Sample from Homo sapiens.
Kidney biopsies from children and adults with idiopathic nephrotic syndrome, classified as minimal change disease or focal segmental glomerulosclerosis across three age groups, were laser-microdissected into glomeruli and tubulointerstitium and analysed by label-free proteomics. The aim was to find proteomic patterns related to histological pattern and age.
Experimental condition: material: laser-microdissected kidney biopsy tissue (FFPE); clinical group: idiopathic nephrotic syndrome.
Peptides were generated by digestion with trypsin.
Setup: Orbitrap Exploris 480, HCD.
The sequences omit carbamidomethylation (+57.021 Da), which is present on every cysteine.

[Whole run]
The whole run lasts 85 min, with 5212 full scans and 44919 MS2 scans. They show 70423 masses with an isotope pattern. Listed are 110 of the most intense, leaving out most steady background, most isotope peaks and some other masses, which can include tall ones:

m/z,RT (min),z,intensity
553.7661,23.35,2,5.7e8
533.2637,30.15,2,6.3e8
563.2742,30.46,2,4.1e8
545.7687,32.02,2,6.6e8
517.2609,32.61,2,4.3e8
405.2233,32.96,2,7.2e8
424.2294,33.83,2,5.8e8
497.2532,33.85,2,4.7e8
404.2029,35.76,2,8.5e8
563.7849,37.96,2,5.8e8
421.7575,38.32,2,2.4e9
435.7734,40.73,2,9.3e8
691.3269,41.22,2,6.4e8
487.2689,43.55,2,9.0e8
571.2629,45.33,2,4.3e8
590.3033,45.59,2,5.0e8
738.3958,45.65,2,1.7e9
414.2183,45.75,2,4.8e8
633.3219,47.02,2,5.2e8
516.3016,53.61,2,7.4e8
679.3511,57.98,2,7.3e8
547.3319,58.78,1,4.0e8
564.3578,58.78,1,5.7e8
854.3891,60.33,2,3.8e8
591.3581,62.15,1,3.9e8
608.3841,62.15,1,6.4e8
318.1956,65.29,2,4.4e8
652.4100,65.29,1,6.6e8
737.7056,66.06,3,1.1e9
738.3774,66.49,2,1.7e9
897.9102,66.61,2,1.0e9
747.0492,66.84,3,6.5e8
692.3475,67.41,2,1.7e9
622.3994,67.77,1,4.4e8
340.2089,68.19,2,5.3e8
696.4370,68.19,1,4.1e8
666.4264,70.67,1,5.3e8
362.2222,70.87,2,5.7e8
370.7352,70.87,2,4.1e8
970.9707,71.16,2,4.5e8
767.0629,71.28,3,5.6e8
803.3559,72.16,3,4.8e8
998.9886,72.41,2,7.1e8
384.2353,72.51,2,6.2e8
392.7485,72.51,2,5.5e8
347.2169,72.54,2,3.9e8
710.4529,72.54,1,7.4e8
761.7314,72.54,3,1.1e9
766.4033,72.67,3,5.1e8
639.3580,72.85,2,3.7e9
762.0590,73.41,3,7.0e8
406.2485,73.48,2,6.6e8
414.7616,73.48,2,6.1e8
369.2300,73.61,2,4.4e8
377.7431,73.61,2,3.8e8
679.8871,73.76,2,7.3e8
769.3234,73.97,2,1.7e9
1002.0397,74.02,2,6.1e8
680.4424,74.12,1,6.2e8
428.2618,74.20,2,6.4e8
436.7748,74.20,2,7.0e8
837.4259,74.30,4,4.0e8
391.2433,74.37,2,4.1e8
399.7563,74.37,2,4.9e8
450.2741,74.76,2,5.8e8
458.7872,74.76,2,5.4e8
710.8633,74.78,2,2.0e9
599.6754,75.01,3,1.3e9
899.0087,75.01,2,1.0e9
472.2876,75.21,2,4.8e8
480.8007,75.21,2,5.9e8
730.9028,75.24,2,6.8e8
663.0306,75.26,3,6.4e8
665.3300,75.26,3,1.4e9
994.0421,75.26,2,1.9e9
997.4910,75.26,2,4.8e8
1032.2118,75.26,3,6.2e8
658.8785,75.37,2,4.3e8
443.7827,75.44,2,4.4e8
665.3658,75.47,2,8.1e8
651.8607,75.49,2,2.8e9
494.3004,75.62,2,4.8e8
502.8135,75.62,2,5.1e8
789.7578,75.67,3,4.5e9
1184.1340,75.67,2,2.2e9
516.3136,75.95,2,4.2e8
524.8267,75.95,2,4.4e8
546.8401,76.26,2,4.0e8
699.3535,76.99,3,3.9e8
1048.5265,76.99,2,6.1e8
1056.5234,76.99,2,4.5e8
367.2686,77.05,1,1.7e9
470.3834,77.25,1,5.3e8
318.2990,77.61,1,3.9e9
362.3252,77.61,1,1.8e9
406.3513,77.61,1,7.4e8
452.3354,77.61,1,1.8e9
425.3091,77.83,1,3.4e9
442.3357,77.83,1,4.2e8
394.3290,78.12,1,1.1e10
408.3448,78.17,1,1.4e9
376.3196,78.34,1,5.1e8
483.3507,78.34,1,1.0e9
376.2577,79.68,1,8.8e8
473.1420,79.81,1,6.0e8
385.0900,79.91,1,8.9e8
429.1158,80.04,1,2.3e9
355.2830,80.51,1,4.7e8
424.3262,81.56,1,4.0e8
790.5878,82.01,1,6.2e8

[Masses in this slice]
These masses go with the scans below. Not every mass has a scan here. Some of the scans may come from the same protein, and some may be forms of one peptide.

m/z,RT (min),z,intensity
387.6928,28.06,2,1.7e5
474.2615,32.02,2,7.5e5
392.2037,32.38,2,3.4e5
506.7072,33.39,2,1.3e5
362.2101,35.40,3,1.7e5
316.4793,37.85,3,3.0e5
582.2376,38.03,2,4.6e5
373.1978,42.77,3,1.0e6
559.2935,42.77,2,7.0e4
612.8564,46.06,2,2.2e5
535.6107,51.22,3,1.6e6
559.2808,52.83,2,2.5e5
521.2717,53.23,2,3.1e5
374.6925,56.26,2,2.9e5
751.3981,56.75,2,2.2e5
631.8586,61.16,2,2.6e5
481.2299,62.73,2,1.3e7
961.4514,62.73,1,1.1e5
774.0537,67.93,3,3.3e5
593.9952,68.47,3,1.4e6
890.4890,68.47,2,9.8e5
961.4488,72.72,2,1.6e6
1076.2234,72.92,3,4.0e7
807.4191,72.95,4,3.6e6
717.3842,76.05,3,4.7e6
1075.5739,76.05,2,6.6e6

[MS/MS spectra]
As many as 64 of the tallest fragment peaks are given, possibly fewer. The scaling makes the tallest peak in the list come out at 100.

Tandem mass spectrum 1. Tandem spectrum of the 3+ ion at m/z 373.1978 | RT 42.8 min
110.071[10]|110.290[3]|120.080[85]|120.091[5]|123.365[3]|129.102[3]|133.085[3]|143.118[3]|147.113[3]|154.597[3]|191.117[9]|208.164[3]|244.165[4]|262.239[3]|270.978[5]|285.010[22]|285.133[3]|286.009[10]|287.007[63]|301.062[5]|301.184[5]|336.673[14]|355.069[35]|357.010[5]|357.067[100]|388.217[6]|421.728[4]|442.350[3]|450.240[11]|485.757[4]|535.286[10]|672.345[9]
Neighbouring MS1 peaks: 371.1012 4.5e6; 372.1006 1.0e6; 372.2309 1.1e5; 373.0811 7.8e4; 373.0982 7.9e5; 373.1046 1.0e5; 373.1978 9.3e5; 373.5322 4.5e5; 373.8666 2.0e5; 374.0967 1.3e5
Ranked matches:
  FAGGLHFSGPK (confidence 0.99)
Protein: Neuroblast differentiation-associated protein AHNAK (AHNAK, Q09666)
Peaks accounted for: 110.071 imm H; 120.080 imm F; 129.102 y1-18; 147.113 y1; 191.117 a2; 244.165 y2; 301.184 y3; 336.673 y6^2+; 388.217 y4; 421.728 y8^2+; 450.240 y9^2+; 485.757 y10^2+; 535.286 y5; 672.345 y6

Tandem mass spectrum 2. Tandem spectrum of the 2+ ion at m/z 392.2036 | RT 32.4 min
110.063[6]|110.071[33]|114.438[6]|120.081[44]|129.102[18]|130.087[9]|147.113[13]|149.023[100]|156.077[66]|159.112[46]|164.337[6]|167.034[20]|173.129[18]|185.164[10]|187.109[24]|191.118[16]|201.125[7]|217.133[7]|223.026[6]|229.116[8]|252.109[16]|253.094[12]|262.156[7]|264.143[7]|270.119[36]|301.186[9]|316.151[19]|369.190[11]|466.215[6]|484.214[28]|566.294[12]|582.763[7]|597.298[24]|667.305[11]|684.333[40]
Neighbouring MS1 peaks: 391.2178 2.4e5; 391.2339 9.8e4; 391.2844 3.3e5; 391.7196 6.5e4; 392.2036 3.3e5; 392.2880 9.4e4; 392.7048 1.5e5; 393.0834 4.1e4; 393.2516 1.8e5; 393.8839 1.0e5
Ranked matches:
  VSLDVNH (confidence 0.99)
Protein: Heat shock protein beta-1 (HSPB1, P04792)
Peaks accounted for: 110.071 imm H; 156.077 y1; 159.112 a2; 173.129 int SL-28; 187.109 b2; 201.125 int SL; 229.116 int LD; 252.109 y2-18; 253.094 y2-17; 270.119 y2; 316.151 int SLD; 369.190 y3; 484.214 y4; 597.298 y5; 667.305 y6-17; 684.333 y6

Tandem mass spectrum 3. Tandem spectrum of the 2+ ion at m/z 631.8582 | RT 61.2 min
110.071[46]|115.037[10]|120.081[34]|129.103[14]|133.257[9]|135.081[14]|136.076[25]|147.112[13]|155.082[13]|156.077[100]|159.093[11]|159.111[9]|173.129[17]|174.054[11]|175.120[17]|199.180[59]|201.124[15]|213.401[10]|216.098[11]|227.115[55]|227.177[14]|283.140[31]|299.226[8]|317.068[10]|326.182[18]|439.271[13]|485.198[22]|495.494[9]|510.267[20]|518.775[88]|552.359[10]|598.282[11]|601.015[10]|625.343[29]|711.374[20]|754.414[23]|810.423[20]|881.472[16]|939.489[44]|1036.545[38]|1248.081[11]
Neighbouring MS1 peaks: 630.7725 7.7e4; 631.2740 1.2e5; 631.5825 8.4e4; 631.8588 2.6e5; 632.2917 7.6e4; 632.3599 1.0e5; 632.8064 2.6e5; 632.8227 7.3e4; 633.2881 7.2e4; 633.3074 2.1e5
Ranked matches:
  LLPGQSDLLVAH (confidence 0.99)
Protein: Putative phospholipase B-like 2 (PLBD2, Q8NHP8)
Peaks accounted for: 110.071 imm H; 155.082 int PG; 156.077 y1; 199.180 a2; 216.098 int QS; 227.115 y2; 227.177 b2; 283.140 int PGQ; 326.182 y3; 439.271 y4; 485.198 int PGQSD; 510.267 y10-17^2+; 518.775 y10^2+; 552.359 y5; 598.282 int PGQSDL; 711.374 b7; 754.414 y7; 939.489 y9; 1036.545 y10

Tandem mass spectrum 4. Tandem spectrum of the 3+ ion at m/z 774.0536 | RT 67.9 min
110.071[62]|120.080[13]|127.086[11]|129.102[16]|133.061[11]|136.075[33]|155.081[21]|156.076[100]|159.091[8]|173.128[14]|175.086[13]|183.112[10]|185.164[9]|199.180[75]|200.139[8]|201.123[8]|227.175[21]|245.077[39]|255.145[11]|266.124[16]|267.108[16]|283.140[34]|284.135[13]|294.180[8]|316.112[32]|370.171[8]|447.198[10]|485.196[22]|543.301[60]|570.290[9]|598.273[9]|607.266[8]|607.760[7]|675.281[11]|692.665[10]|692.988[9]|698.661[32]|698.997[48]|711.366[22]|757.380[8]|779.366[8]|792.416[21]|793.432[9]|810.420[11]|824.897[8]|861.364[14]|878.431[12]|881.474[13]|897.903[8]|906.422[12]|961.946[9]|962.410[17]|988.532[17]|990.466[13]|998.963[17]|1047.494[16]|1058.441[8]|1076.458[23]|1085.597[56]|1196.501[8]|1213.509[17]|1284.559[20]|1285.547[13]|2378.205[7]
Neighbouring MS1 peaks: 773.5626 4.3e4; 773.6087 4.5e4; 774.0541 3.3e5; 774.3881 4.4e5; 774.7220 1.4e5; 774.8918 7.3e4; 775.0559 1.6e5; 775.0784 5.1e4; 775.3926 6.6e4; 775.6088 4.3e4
Against scan 3, this peptide measures about 1057.44 Da heavier. The peaks in common include scan 3's b2, b7 and y1. Moved by the same mass, divided by the ion's charge: that scan's y2 to 1284.559 (y10 here), y10^2+ to 1047.494 (y18^2+ here).
Ranked matches:
  LLPGQSDLLVAHNTWNNYQH (confidence 0.99)
Protein: Putative phospholipase B-like 2 (PLBD2, Q8NHP8)
Peaks accounted for: 110.071 imm H; 127.086 int PG-28; 136.075 imm Y; 155.081 int PG; 156.076 y1; 159.091 imm W; 199.180 a2; 227.175 b2; 266.124 y2-18; 267.108 y2-17; 283.140 int PGQ; 284.135 y2; 370.171 int PGQS; 447.198 y3; 485.196 int PGQSD; 607.266 y9^2+; 675.281 y5; 698.661 y18^3+; 698.997 y18^3+ M+1; 711.366 b7; 861.364 y6; 897.903 y15-17^2+; 906.422 y15^2+; 961.946 y16-17^2+; 962.410 y7; 998.963 y17^2+; 1047.494 y18^2+; 1058.441 y8-18; 1076.458 y8; 1196.501 y9-17; 1213.509 y9; 1284.559 y10

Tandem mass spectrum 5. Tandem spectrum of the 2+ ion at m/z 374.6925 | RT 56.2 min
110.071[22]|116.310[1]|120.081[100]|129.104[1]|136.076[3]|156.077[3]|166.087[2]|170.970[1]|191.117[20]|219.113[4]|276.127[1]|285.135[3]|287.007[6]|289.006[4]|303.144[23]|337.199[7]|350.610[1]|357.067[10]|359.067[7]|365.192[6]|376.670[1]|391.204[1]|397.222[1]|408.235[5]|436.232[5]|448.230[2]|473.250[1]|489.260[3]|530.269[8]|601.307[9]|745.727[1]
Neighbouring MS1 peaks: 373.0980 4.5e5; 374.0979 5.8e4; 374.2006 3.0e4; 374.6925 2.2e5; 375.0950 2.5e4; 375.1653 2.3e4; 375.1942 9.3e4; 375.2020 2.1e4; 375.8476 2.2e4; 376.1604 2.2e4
Ranked matches:
  FAGGLHF (confidence 0.98)
Protein: Neuroblast differentiation-associated protein AHNAK (AHNAK, Q09666)
Peaks accounted for: 110.071 imm H; 120.081 imm F; 166.087 y1; 191.117 a2; 219.113 b2; 285.135 y2-18; 303.144 y2; 365.192 int GGLH; 473.250 y4; 530.269 y5; 601.307 y6

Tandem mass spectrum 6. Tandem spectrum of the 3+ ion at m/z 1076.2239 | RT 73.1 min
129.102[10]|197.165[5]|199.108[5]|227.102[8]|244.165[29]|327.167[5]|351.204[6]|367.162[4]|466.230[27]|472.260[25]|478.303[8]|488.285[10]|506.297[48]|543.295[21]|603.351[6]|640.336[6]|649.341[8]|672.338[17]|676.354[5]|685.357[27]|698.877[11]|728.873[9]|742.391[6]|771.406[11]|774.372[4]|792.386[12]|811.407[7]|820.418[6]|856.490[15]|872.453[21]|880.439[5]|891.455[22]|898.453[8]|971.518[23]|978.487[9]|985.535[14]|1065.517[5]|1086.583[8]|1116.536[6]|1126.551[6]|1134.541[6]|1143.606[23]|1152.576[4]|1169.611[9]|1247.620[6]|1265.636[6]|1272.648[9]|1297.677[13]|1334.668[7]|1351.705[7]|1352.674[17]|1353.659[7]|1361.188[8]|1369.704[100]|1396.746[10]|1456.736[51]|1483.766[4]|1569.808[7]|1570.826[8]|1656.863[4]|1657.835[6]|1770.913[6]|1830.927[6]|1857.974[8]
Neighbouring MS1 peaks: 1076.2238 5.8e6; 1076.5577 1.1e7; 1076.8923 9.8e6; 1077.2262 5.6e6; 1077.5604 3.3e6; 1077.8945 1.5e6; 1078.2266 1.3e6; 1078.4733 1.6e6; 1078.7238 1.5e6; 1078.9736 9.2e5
Ranked matches:
  KYTLPPGVDPTQVSSSLSPEGTLTVEAPMPK (confidence 0.99)
Protein: Heat shock protein beta-1 (HSPB1, P04792)
Peaks accounted for: 129.102 y1-18; 199.108 int PT; 227.102 int PE; 244.165 y2; 327.167 int PTQ; 351.204 int PPGV; 466.230 int PPGVD; 472.260 y4; 478.303 a4; 488.285 b4-18; 506.297 b4; 543.295 y5; 603.351 b5; 640.336 b12-18^2+; 649.341 b12^2+; 672.338 y6; 676.354 y13-18^2+; 685.357 y13^2+; 698.877 b13^2+; 728.873 y14^2+; 742.391 b14^2+; 771.406 y7; 820.418 b16-18^2+; 856.490 b8; 872.453 y8; 971.518 b9; 985.535 y9; 1086.583 y10; 1143.606 y11; 1152.576 b11-17; 1169.611 b11; 1272.648 y12; 1297.677 b12; 1351.705 y13-18; 1352.674 y13-17; 1361.188 y27^2+; 1369.704 y13; 1396.746 b13; 1456.736 y14; 1483.766 b14; 1569.808 y15; 1570.826 b15; 1656.863 y16; 1657.835 b16; 1770.913 b17; 1830.927 y18; 1857.974 b18

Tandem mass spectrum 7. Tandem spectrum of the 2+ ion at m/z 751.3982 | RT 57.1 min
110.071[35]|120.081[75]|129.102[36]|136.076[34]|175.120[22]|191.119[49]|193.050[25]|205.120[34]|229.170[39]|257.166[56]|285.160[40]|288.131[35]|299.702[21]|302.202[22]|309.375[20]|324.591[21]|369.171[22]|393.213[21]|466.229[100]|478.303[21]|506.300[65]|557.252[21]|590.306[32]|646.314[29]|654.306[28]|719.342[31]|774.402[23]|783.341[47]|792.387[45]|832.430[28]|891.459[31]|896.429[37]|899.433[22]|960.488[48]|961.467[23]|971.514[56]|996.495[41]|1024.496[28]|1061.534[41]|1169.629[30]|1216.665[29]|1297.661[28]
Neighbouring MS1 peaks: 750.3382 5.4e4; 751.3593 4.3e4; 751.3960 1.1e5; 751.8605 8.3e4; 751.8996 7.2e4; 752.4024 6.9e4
Against scan 6, this peptide measures about 1724.87 Da lighter. The peaks in common include scan 6's b4, b9, b11 and b12.
Ranked matches:
  KYTLPPGVDPTQVS (confidence 0.99)
Protein: Heat shock protein beta-1 (HSPB1, P04792)
Peaks accounted for: 136.076 imm Y; 205.120 y2; 393.213 b3; 466.229 int PPGVD; 478.303 a4; 506.300 b4; 646.314 y6; 899.433 y9; 971.514 b9; 996.495 y10; 1169.629 b11; 1297.661 b12

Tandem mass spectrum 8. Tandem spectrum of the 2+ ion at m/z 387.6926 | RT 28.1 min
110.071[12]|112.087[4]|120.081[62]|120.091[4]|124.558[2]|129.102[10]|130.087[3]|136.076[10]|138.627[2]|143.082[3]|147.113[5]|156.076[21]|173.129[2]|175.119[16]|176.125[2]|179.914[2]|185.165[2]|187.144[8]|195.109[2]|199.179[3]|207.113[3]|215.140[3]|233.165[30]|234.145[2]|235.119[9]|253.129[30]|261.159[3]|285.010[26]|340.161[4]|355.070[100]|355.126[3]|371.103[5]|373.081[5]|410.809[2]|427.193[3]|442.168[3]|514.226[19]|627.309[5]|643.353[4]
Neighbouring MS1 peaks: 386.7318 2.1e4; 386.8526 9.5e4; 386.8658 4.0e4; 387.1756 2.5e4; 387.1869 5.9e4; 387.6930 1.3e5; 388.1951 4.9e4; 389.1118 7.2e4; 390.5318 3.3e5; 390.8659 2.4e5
Ranked matches:
  FLSSSPH (confidence 0.99)
Protein: Tripeptidyl-peptidase 1 (TPP1, O14773)
Peaks accounted for: 110.071 imm H; 120.081 imm F; 156.076 y1; 233.165 a2; 235.119 y2-18; 253.129 y2; 261.159 b2; 340.161 y3; 427.193 y4; 514.226 y5; 627.309 y6

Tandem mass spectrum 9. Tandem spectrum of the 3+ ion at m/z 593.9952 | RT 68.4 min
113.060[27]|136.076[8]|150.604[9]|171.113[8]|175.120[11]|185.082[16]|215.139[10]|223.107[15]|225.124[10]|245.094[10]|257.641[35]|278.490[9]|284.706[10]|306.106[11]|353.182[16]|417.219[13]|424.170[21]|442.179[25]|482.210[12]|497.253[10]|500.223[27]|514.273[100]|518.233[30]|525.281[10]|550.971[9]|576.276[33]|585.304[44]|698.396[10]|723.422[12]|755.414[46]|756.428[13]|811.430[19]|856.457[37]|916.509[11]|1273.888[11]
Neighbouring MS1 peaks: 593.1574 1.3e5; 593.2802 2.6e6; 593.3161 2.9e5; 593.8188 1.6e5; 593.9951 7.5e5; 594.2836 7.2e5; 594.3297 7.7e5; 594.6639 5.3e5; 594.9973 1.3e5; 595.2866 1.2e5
Ranked matches:
  ELQGQIAAITGIAPGGQR (confidence 0.90)
Protein: Ubiquitin thioesterase OTU1 (YOD1, Q5VVQ6)
Peaks accounted for: 171.113 int GI; 175.120 y1; 215.139 a2; 225.124 b2-18; 257.641 y5^2+; 353.182 b3-18; 417.219 y4; 497.253 y5-17; 514.273 y5; 585.304 y6; 698.396 y7; 755.414 y8; 811.430 b8; 856.457 y9

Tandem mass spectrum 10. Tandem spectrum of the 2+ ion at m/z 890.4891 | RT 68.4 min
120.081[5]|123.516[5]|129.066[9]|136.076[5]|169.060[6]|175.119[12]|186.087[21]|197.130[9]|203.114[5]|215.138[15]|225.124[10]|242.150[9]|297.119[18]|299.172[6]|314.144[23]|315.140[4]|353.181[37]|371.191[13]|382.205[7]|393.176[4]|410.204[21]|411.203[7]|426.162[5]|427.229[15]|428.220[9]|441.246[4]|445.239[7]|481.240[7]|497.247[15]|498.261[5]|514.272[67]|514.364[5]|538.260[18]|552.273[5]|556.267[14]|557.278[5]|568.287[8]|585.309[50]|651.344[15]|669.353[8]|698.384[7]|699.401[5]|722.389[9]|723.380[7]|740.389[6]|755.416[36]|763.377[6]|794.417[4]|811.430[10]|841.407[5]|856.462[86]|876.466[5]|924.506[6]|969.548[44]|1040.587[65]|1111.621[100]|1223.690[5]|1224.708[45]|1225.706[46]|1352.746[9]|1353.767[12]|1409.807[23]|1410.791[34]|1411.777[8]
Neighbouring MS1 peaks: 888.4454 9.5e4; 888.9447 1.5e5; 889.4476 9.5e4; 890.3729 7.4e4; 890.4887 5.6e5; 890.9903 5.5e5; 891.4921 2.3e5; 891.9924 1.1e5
The same neutral mass as scan 9, at another charge and at about the same time. Recurring here: scan 9's b8, y1, y5, y6, y7, y8 and y9.
Ranked matches:
  ELQGQIAAITGIAPGGQR (confidence 0.99)
Protein: Ubiquitin thioesterase OTU1 (YOD1, Q5VVQ6)
Peaks accounted for: 175.119 y1; 186.087 int QG; 215.138 a2; 225.124 b2-18; 242.150 int LQ; 299.172 int LQG; 314.144 int QGQ; 353.181 b3-18; 371.191 b3; 410.204 b4-18; 427.229 int LQGQ; 428.220 b4; 497.247 y5-17; 514.272 y5; 538.260 b5-18; 556.267 b5; 568.287 y6-17; 585.309 y6; 651.344 b6-18; 669.353 b6; 698.384 y7; 722.389 b7-18; 723.380 b7-17; 740.389 b7; 755.416 y8; 794.417 b8-17; 811.430 b8; 856.462 y9; 924.506 b9; 969.548 y10; 1040.587 y11; 1111.621 y12; 1224.708 y13; 1225.706 y13 M+1; 1352.746 y14; 1409.807 y15

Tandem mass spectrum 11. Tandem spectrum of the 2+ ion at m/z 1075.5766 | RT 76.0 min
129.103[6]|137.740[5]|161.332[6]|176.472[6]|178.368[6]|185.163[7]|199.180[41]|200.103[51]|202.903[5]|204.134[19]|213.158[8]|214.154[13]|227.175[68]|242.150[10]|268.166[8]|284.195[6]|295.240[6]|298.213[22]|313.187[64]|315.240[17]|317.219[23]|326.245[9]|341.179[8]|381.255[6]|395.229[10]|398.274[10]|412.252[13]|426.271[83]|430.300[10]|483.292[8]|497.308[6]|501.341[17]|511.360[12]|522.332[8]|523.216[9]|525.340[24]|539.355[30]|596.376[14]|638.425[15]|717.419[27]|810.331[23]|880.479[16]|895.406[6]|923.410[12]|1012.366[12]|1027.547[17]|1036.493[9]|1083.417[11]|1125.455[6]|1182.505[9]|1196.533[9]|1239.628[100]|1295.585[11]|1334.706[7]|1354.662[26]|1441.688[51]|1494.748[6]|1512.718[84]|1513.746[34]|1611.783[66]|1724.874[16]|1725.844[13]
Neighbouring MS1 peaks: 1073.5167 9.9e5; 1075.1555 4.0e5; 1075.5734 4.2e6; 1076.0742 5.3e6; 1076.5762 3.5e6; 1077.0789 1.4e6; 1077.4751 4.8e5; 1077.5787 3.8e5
Ranked matches:
  LIAQIVASDPDFYSEAILGK (confidence 0.99)
Protein: Ubiquitin thioesterase OTU1 (YOD1, Q5VVQ6)
Peaks accounted for: 129.103 y1-18; 185.163 int IV-28; 199.180 a2; 200.103 int AQ; 204.134 y2; 213.158 int IV; 214.154 int QI-28; 227.175 b2; 242.150 int QI; 284.195 int IVA; 298.213 b3; 313.187 int IAQ; 317.219 y3; 398.274 a4; 426.271 b4; 430.300 y4; 501.341 y5; 511.360 a5; 522.332 b5-17; 523.216 int PDFY; 539.355 b5; 638.425 b6; 717.419 y7; 880.479 y8; 1027.547 y9; 1239.628 y11; 1354.662 y12; 1441.688 y13; 1512.718 y14; 1611.783 y15; 1724.874 y16

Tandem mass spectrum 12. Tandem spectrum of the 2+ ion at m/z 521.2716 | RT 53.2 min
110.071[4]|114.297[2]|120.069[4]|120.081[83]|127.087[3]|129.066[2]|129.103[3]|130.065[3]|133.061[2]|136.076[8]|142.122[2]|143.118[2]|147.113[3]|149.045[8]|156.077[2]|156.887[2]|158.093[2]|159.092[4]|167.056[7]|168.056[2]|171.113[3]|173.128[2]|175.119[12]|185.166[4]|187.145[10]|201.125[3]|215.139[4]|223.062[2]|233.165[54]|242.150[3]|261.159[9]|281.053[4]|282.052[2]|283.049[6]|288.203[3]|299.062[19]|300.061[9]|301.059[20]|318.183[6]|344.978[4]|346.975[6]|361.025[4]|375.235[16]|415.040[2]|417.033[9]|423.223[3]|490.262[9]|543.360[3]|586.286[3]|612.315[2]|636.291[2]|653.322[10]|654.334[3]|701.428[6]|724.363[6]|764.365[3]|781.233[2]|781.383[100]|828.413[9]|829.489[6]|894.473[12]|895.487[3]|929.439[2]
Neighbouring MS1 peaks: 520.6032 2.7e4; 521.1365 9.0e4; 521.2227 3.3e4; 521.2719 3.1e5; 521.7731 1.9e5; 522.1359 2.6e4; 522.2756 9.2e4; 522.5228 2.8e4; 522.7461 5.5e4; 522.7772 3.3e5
Ranked matches:
  FLGAYDSIR (confidence 0.99)
Protein: Laminin subunit beta-2 (LAMB2, P55268)
Peaks accounted for: 120.081 imm F; 129.066 int GA; 136.076 imm Y; 143.118 int LG-28; 158.093 y1-17; 171.113 int LG; 173.128 int SI-28; 175.119 y1; 201.125 int SI; 233.165 a2; 242.150 int LGA; 261.159 b2; 288.203 y2; 318.183 b3; 375.235 y3; 490.262 y4; 636.291 y5-17; 653.322 y5; 724.363 y6; 764.365 y7-17; 781.383 y7; 894.473 y8

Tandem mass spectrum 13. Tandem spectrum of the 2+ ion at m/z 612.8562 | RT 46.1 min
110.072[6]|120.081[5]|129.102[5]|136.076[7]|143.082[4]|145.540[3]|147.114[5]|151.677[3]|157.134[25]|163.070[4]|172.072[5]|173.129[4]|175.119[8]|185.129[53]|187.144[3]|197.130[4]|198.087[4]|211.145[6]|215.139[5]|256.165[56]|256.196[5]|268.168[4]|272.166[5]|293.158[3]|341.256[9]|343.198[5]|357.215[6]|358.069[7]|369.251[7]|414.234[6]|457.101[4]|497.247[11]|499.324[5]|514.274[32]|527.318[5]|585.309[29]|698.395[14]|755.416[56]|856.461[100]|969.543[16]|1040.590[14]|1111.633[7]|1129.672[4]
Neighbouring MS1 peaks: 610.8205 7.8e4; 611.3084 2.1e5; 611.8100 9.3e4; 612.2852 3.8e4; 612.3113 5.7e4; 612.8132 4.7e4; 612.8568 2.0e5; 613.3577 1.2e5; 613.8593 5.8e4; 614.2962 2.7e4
Relative to scan 10, this peptide measures about 555.27 Da lighter. Recurring here: scan 10's y5, y6, y7, y8, y9, y10, y11 and y12. Moved by the same mass: scan 10's b7 to 185.129 (b2 here), b8 to 256.165 (b3 here).
Ranked matches:
  IAAITGIAPGGQR (confidence 0.99)
Protein: Ubiquitin thioesterase OTU1 (YOD1, Q5VVQ6)
Peaks accounted for: 143.082 int AA; 157.134 a2; 175.119 y1; 185.129 b2; 187.144 int IT-28; 197.130 int IT-18; 215.139 int IT; 256.165 b3; 293.158 y6^2+; 341.256 a4; 343.198 int AITG; 357.215 int AAIT; 369.251 b4; 497.247 y5-17; 499.324 a6; 514.274 y5; 527.318 b6; 585.309 y6; 698.395 y7; 755.416 y8; 856.461 y9; 969.543 y10; 1040.590 y11; 1111.633 y12

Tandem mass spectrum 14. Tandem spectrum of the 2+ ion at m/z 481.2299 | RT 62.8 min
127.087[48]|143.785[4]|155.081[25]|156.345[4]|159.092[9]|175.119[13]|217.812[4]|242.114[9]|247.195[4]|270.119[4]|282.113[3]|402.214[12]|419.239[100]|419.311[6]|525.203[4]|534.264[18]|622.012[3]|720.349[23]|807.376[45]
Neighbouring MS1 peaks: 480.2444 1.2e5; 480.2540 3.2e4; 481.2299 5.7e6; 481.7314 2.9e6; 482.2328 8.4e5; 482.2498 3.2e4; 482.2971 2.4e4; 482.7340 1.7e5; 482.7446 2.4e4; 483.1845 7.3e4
Ranked matches:
  GPSWDPFR (confidence 0.99)
Protein: Heat shock protein beta-1 (HSPB1, P04792)
Peaks accounted for: 127.087 a2; 155.081 b2; 159.092 imm W; 175.119 y1; 242.114 b3; 402.214 y3-17; 419.239 y3; 525.203 b5-18; 534.264 y4; 720.349 y5; 807.376 y6

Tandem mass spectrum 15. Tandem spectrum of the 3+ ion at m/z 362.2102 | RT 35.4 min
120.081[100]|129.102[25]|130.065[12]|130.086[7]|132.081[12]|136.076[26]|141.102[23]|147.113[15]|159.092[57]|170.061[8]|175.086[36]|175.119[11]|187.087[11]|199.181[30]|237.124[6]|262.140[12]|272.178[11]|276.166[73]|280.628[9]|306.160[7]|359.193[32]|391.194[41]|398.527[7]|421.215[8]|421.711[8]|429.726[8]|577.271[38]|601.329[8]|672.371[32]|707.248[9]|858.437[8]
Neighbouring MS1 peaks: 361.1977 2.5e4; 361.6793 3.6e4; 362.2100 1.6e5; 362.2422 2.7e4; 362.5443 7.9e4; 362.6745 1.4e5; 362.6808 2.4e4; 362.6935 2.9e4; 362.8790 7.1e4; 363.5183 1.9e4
Ranked matches:
  LLWANKPDK (confidence 0.95)
Protein: Sorting nexin-1 (SNX1, Q13596)
Peaks accounted for: 129.102 y1-18; 130.086 y1-17; 147.113 y1; 159.092 imm W; 199.181 a2; 262.140 y2; 359.193 y3; 421.215 y7-17^2+; 429.726 y7^2+; 601.329 y5; 672.371 y6; 858.437 y7

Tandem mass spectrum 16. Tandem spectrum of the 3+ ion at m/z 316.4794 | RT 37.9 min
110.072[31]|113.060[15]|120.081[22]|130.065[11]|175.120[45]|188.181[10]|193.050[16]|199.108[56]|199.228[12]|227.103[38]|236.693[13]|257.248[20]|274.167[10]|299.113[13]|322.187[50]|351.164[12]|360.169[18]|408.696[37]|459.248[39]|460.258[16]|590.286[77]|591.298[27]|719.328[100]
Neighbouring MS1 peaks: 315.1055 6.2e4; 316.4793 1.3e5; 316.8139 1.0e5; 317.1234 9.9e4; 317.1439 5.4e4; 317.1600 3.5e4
Ranked matches:
  MPEMHFR (confidence 0.99)
Protein: Neuroblast differentiation-associated protein AHNAK (AHNAK, Q09666)
Peaks accounted for: 110.072 imm H; 120.081 imm F; 175.120 y1; 199.108 int PE-28; 227.103 int PE; 322.187 y2; 351.164 y5-18^2+; 360.169 y5^2+; 408.696 y6^2+; 459.248 y3; 590.286 y4; 719.328 y5

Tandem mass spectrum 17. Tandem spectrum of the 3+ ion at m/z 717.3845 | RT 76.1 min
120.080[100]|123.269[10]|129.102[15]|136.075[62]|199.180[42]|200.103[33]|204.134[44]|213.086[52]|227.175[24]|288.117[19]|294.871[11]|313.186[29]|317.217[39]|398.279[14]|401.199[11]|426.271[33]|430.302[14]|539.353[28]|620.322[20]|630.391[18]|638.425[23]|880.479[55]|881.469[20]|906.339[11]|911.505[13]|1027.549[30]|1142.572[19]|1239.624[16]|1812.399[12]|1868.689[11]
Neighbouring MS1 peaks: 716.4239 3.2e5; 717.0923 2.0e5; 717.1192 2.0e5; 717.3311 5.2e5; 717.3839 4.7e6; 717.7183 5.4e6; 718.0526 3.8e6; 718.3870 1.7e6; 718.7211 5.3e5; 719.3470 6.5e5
Same neutral mass as scan 11, at another charge and at about the same time. Shared peaks include that scan's b5, b6, y2, y3, y4, y8, y9 and y11.
Ranked matches:
  LIAQIVASDPDFYSEAILGK (confidence 0.99)
Protein: Ubiquitin thioesterase OTU1 (YOD1, Q5VVQ6)
Peaks accounted for: 120.080 imm F; 129.102 y1-18; 136.075 imm Y; 199.180 a2; 200.103 int AQ; 204.134 y2; 213.086 int DP; 227.175 b2; 288.117 int SEA; 313.186 int IAQ; 317.217 y3; 398.279 a4; 401.199 int SEAI; 426.271 b4; 430.302 y4; 539.353 b5; 620.322 y11^2+; 630.391 y6; 638.425 b6; 880.479 y8; 911.505 b9; 1027.549 y9; 1142.572 y10; 1239.624 y11

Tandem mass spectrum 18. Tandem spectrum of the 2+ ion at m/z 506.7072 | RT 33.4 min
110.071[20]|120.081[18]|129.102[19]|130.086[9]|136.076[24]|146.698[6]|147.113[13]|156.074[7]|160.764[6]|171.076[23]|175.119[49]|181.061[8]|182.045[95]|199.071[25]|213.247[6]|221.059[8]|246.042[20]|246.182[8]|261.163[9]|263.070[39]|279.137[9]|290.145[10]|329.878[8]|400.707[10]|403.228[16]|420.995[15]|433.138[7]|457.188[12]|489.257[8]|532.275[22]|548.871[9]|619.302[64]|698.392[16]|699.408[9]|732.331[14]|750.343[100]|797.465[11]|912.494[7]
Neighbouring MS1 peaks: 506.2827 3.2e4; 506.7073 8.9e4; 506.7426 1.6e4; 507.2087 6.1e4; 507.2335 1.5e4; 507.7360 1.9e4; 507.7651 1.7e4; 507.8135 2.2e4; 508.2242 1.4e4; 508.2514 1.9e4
Ranked matches:
  DM[+15.9949]MSEIDR (confidence 0.99)
Protein: Calmodulin-like protein 3 (CALML3, P27482)
Peaks accounted for: 175.119 y1; 199.071 b2-64; 263.070 b2; 290.145 y2; 403.228 y3; 532.275 y4; 619.302 y5; 732.331 y6-18; 750.343 y6

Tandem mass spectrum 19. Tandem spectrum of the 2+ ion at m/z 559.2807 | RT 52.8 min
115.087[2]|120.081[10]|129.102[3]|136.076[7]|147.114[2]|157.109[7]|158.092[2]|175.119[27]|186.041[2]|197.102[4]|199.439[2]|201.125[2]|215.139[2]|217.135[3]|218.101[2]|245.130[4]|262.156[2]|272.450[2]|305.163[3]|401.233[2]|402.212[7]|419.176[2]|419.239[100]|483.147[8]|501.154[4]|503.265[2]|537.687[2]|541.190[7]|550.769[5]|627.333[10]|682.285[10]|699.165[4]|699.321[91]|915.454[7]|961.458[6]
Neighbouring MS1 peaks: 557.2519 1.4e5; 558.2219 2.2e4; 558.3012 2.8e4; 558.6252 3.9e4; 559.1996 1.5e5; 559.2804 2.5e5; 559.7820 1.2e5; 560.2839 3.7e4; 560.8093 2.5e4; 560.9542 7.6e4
Ranked matches:
  RGPSWDPFR (confidence 0.70)
  something unlisted (confidence 0.30)
Protein: Heat shock protein beta-1 (HSPB1, P04792), if the peptide is right
Peaks accounted for: 120.081 imm F; 157.109 y1-18; 158.092 y1-17; 175.119 y1; 197.102 b2-17; 217.135 int PF-28; 245.130 int PF; 305.163 y2-17; 401.233 y3-18; 402.212 y3-17; 419.239 y3; 550.769 precursor-17^2+; 682.285 b6-17; 699.321 b6; 961.458 y8

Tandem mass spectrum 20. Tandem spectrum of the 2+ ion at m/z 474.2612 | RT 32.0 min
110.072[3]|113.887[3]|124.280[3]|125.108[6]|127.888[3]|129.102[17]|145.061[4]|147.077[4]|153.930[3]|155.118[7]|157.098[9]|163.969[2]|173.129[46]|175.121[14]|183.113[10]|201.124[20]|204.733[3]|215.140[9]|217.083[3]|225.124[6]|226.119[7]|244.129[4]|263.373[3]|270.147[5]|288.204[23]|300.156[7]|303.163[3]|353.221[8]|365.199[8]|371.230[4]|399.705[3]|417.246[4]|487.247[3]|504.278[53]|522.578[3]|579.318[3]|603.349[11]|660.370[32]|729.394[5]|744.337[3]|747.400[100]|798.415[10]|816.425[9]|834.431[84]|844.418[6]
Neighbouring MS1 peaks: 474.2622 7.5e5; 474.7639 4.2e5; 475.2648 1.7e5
Ranked matches:
  LSSGVSEIR (confidence 0.99)
Protein: Heat shock protein beta-1 (HSPB1, P04792)
Peaks accounted for: 129.102 int GV-28; 145.061 int SG; 157.098 int GV; 173.129 a2; 175.121 y1; 183.113 b2-18; 201.124 b2; 217.083 int SE; 244.129 y4-17^2+; 270.147 b3-18; 288.204 y2; 365.199 y7-18^2+; 417.246 y3; 487.247 y4-17; 504.278 y4; 603.349 y5; 660.370 y6; 729.394 y7-18; 747.400 y7; 816.425 y8-18; 834.431 y8

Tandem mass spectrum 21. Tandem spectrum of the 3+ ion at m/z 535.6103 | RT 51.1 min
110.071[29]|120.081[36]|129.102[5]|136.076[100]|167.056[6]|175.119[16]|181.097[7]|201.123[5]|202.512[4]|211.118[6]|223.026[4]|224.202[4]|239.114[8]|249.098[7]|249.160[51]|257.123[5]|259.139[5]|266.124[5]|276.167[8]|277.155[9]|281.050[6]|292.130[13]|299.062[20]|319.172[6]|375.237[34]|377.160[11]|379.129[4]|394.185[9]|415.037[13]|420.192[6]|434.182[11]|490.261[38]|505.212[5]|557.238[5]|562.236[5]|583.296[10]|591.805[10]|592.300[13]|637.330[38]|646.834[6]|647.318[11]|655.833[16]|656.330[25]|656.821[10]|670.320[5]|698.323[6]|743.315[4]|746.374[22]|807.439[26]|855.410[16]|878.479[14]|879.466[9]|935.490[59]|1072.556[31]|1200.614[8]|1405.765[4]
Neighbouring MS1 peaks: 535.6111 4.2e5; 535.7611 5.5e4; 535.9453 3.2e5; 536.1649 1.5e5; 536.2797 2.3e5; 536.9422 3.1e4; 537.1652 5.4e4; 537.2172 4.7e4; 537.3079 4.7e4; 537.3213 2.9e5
Ranked matches:
  LYQQHGAGLFDVTR (confidence 0.99)
Protein: Tripeptidyl-peptidase 1 (TPP1, O14773)
Peaks accounted for: 110.071 imm H; 120.081 imm F; 136.076 imm Y; 175.119 y1; 201.123 int VT; 249.160 a2; 257.123 int QQ; 266.124 int QH; 276.167 y2; 277.155 b2; 292.130 int YQ; 319.172 y5^2+; 375.237 y3; 394.185 int QQH; 420.192 int YQQ; 490.261 y4; 591.805 y11-18^2+; 592.300 y11-17^2+; 637.330 y5; 655.833 y12-18^2+; 656.330 b12-18^2+; 656.821 b12-17^2+; 746.374 y13^2+; 807.439 y7; 855.410 b8; 878.479 y8; 935.490 y9; 1072.556 y10; 1200.614 y11

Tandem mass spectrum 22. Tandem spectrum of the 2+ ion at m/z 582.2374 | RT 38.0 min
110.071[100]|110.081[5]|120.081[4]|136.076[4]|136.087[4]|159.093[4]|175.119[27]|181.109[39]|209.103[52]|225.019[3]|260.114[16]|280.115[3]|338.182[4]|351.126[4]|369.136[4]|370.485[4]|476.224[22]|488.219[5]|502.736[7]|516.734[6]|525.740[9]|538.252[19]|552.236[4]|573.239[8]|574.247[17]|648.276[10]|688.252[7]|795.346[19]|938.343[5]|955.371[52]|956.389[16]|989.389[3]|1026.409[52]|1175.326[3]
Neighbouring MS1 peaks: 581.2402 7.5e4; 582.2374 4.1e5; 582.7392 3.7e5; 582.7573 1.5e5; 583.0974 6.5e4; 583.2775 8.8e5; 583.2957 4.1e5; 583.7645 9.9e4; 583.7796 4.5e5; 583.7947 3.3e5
Ranked matches:
  HACFGDWDR (confidence 0.99)
Protein: Laminin subunit beta-2 (LAMB2, P55268)
Peaks accounted for: 110.071 imm H; 120.081 imm F; 159.093 imm W; 175.119 y1; 181.109 a2; 209.103 b2; 351.126 b3-18; 369.136 b3; 476.224 y3; 573.239 precursor-18^2+; 648.276 y5; 688.252 b6; 795.346 y6; 938.343 y7-17; 955.371 y7; 1026.409 y8

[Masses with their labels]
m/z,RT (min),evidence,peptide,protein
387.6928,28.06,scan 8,FLSSSPH,TPP1
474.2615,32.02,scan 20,LSSGVSEIR,HSPB1
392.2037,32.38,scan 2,VSLDVNH,HSPB1
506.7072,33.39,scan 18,DM[+15.9949]MSEIDR,CALML3
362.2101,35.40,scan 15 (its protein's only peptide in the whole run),LLWANKPDK,SNX1 (rests on one peptide)
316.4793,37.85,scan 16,MPEMHFR,AHNAK
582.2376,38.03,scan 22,HACFGDWDR,LAMB2
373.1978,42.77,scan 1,FAGGLHFSGPK,AHNAK
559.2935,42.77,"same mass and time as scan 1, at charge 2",FAGGLHFSGPK,AHNAK
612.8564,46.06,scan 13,IAAITGIAPGGQR,YOD1
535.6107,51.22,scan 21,LYQQHGAGLFDVTR,TPP1
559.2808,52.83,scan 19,RGPSWDPFR (uncertain),"HSPB1, if the peptide is right"
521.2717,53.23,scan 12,FLGAYDSIR,LAMB2
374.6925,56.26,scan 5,FAGGLHF,AHNAK
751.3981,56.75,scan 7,KYTLPPGVDPTQVS,HSPB1
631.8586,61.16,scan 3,LLPGQSDLLVAH,PLBD2
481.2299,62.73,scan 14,GPSWDPFR,HSPB1
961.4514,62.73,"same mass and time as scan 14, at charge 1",GPSWDPFR,HSPB1
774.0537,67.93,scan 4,LLPGQSDLLVAHNTWNNYQH,PLBD2
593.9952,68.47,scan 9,ELQGQIAAITGIAPGGQR,YOD1
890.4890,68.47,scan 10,ELQGQIAAITGIAPGGQR,YOD1
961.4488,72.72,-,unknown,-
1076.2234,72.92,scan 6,KYTLPPGVDPTQVSSSLSPEGTLTVEAPMPK,HSPB1
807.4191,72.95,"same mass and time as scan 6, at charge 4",KYTLPPGVDPTQVSSSLSPEGTLTVEAPMPK,HSPB1
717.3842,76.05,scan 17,LIAQIVASDPDFYSEAILGK,YOD1
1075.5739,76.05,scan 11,LIAQIVASDPDFYSEAILGK,YOD1

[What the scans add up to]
- Scans 1, 5 and 16: 3 peptides of Neuroblast differentiation-associated protein AHNAK (AHNAK, Q09666). These scans cover residues 1057-1063 and 5613-5623 of its 5890 residues.
- Scans 2, 6, 7, 14 and 20: 5 peptides of Heat shock protein beta-1 (HSPB1, P04792). These scans cover residues 13-20, 81-89, 97-103 and 141-171 of its 205 residues. Scan 19 may belong here too.
- Scans 3 and 4: 2 peptides of Putative phospholipase B-like 2 (PLBD2, Q8NHP8). These scans cover residues 250-269 of its 589 residues.
- Scans 8 and 21: 2 peptides of Tripeptidyl-peptidase 1 (TPP1, O14773). These scans cover residues 429-435 and 507-520 of its 563 residues.
- Scans 9, 10, 11, 13 and 17: 3 peptides of Ubiquitin thioesterase OTU1 (YOD1, Q5VVQ6). These scans cover residues 71-88 and 185-204 of its 348 residues.
- Scans 12 and 22: 2 peptides of Laminin subunit beta-2 (LAMB2, P55268). These scans cover residues 1191-1199 and 1326-1334 of its 1798 residues.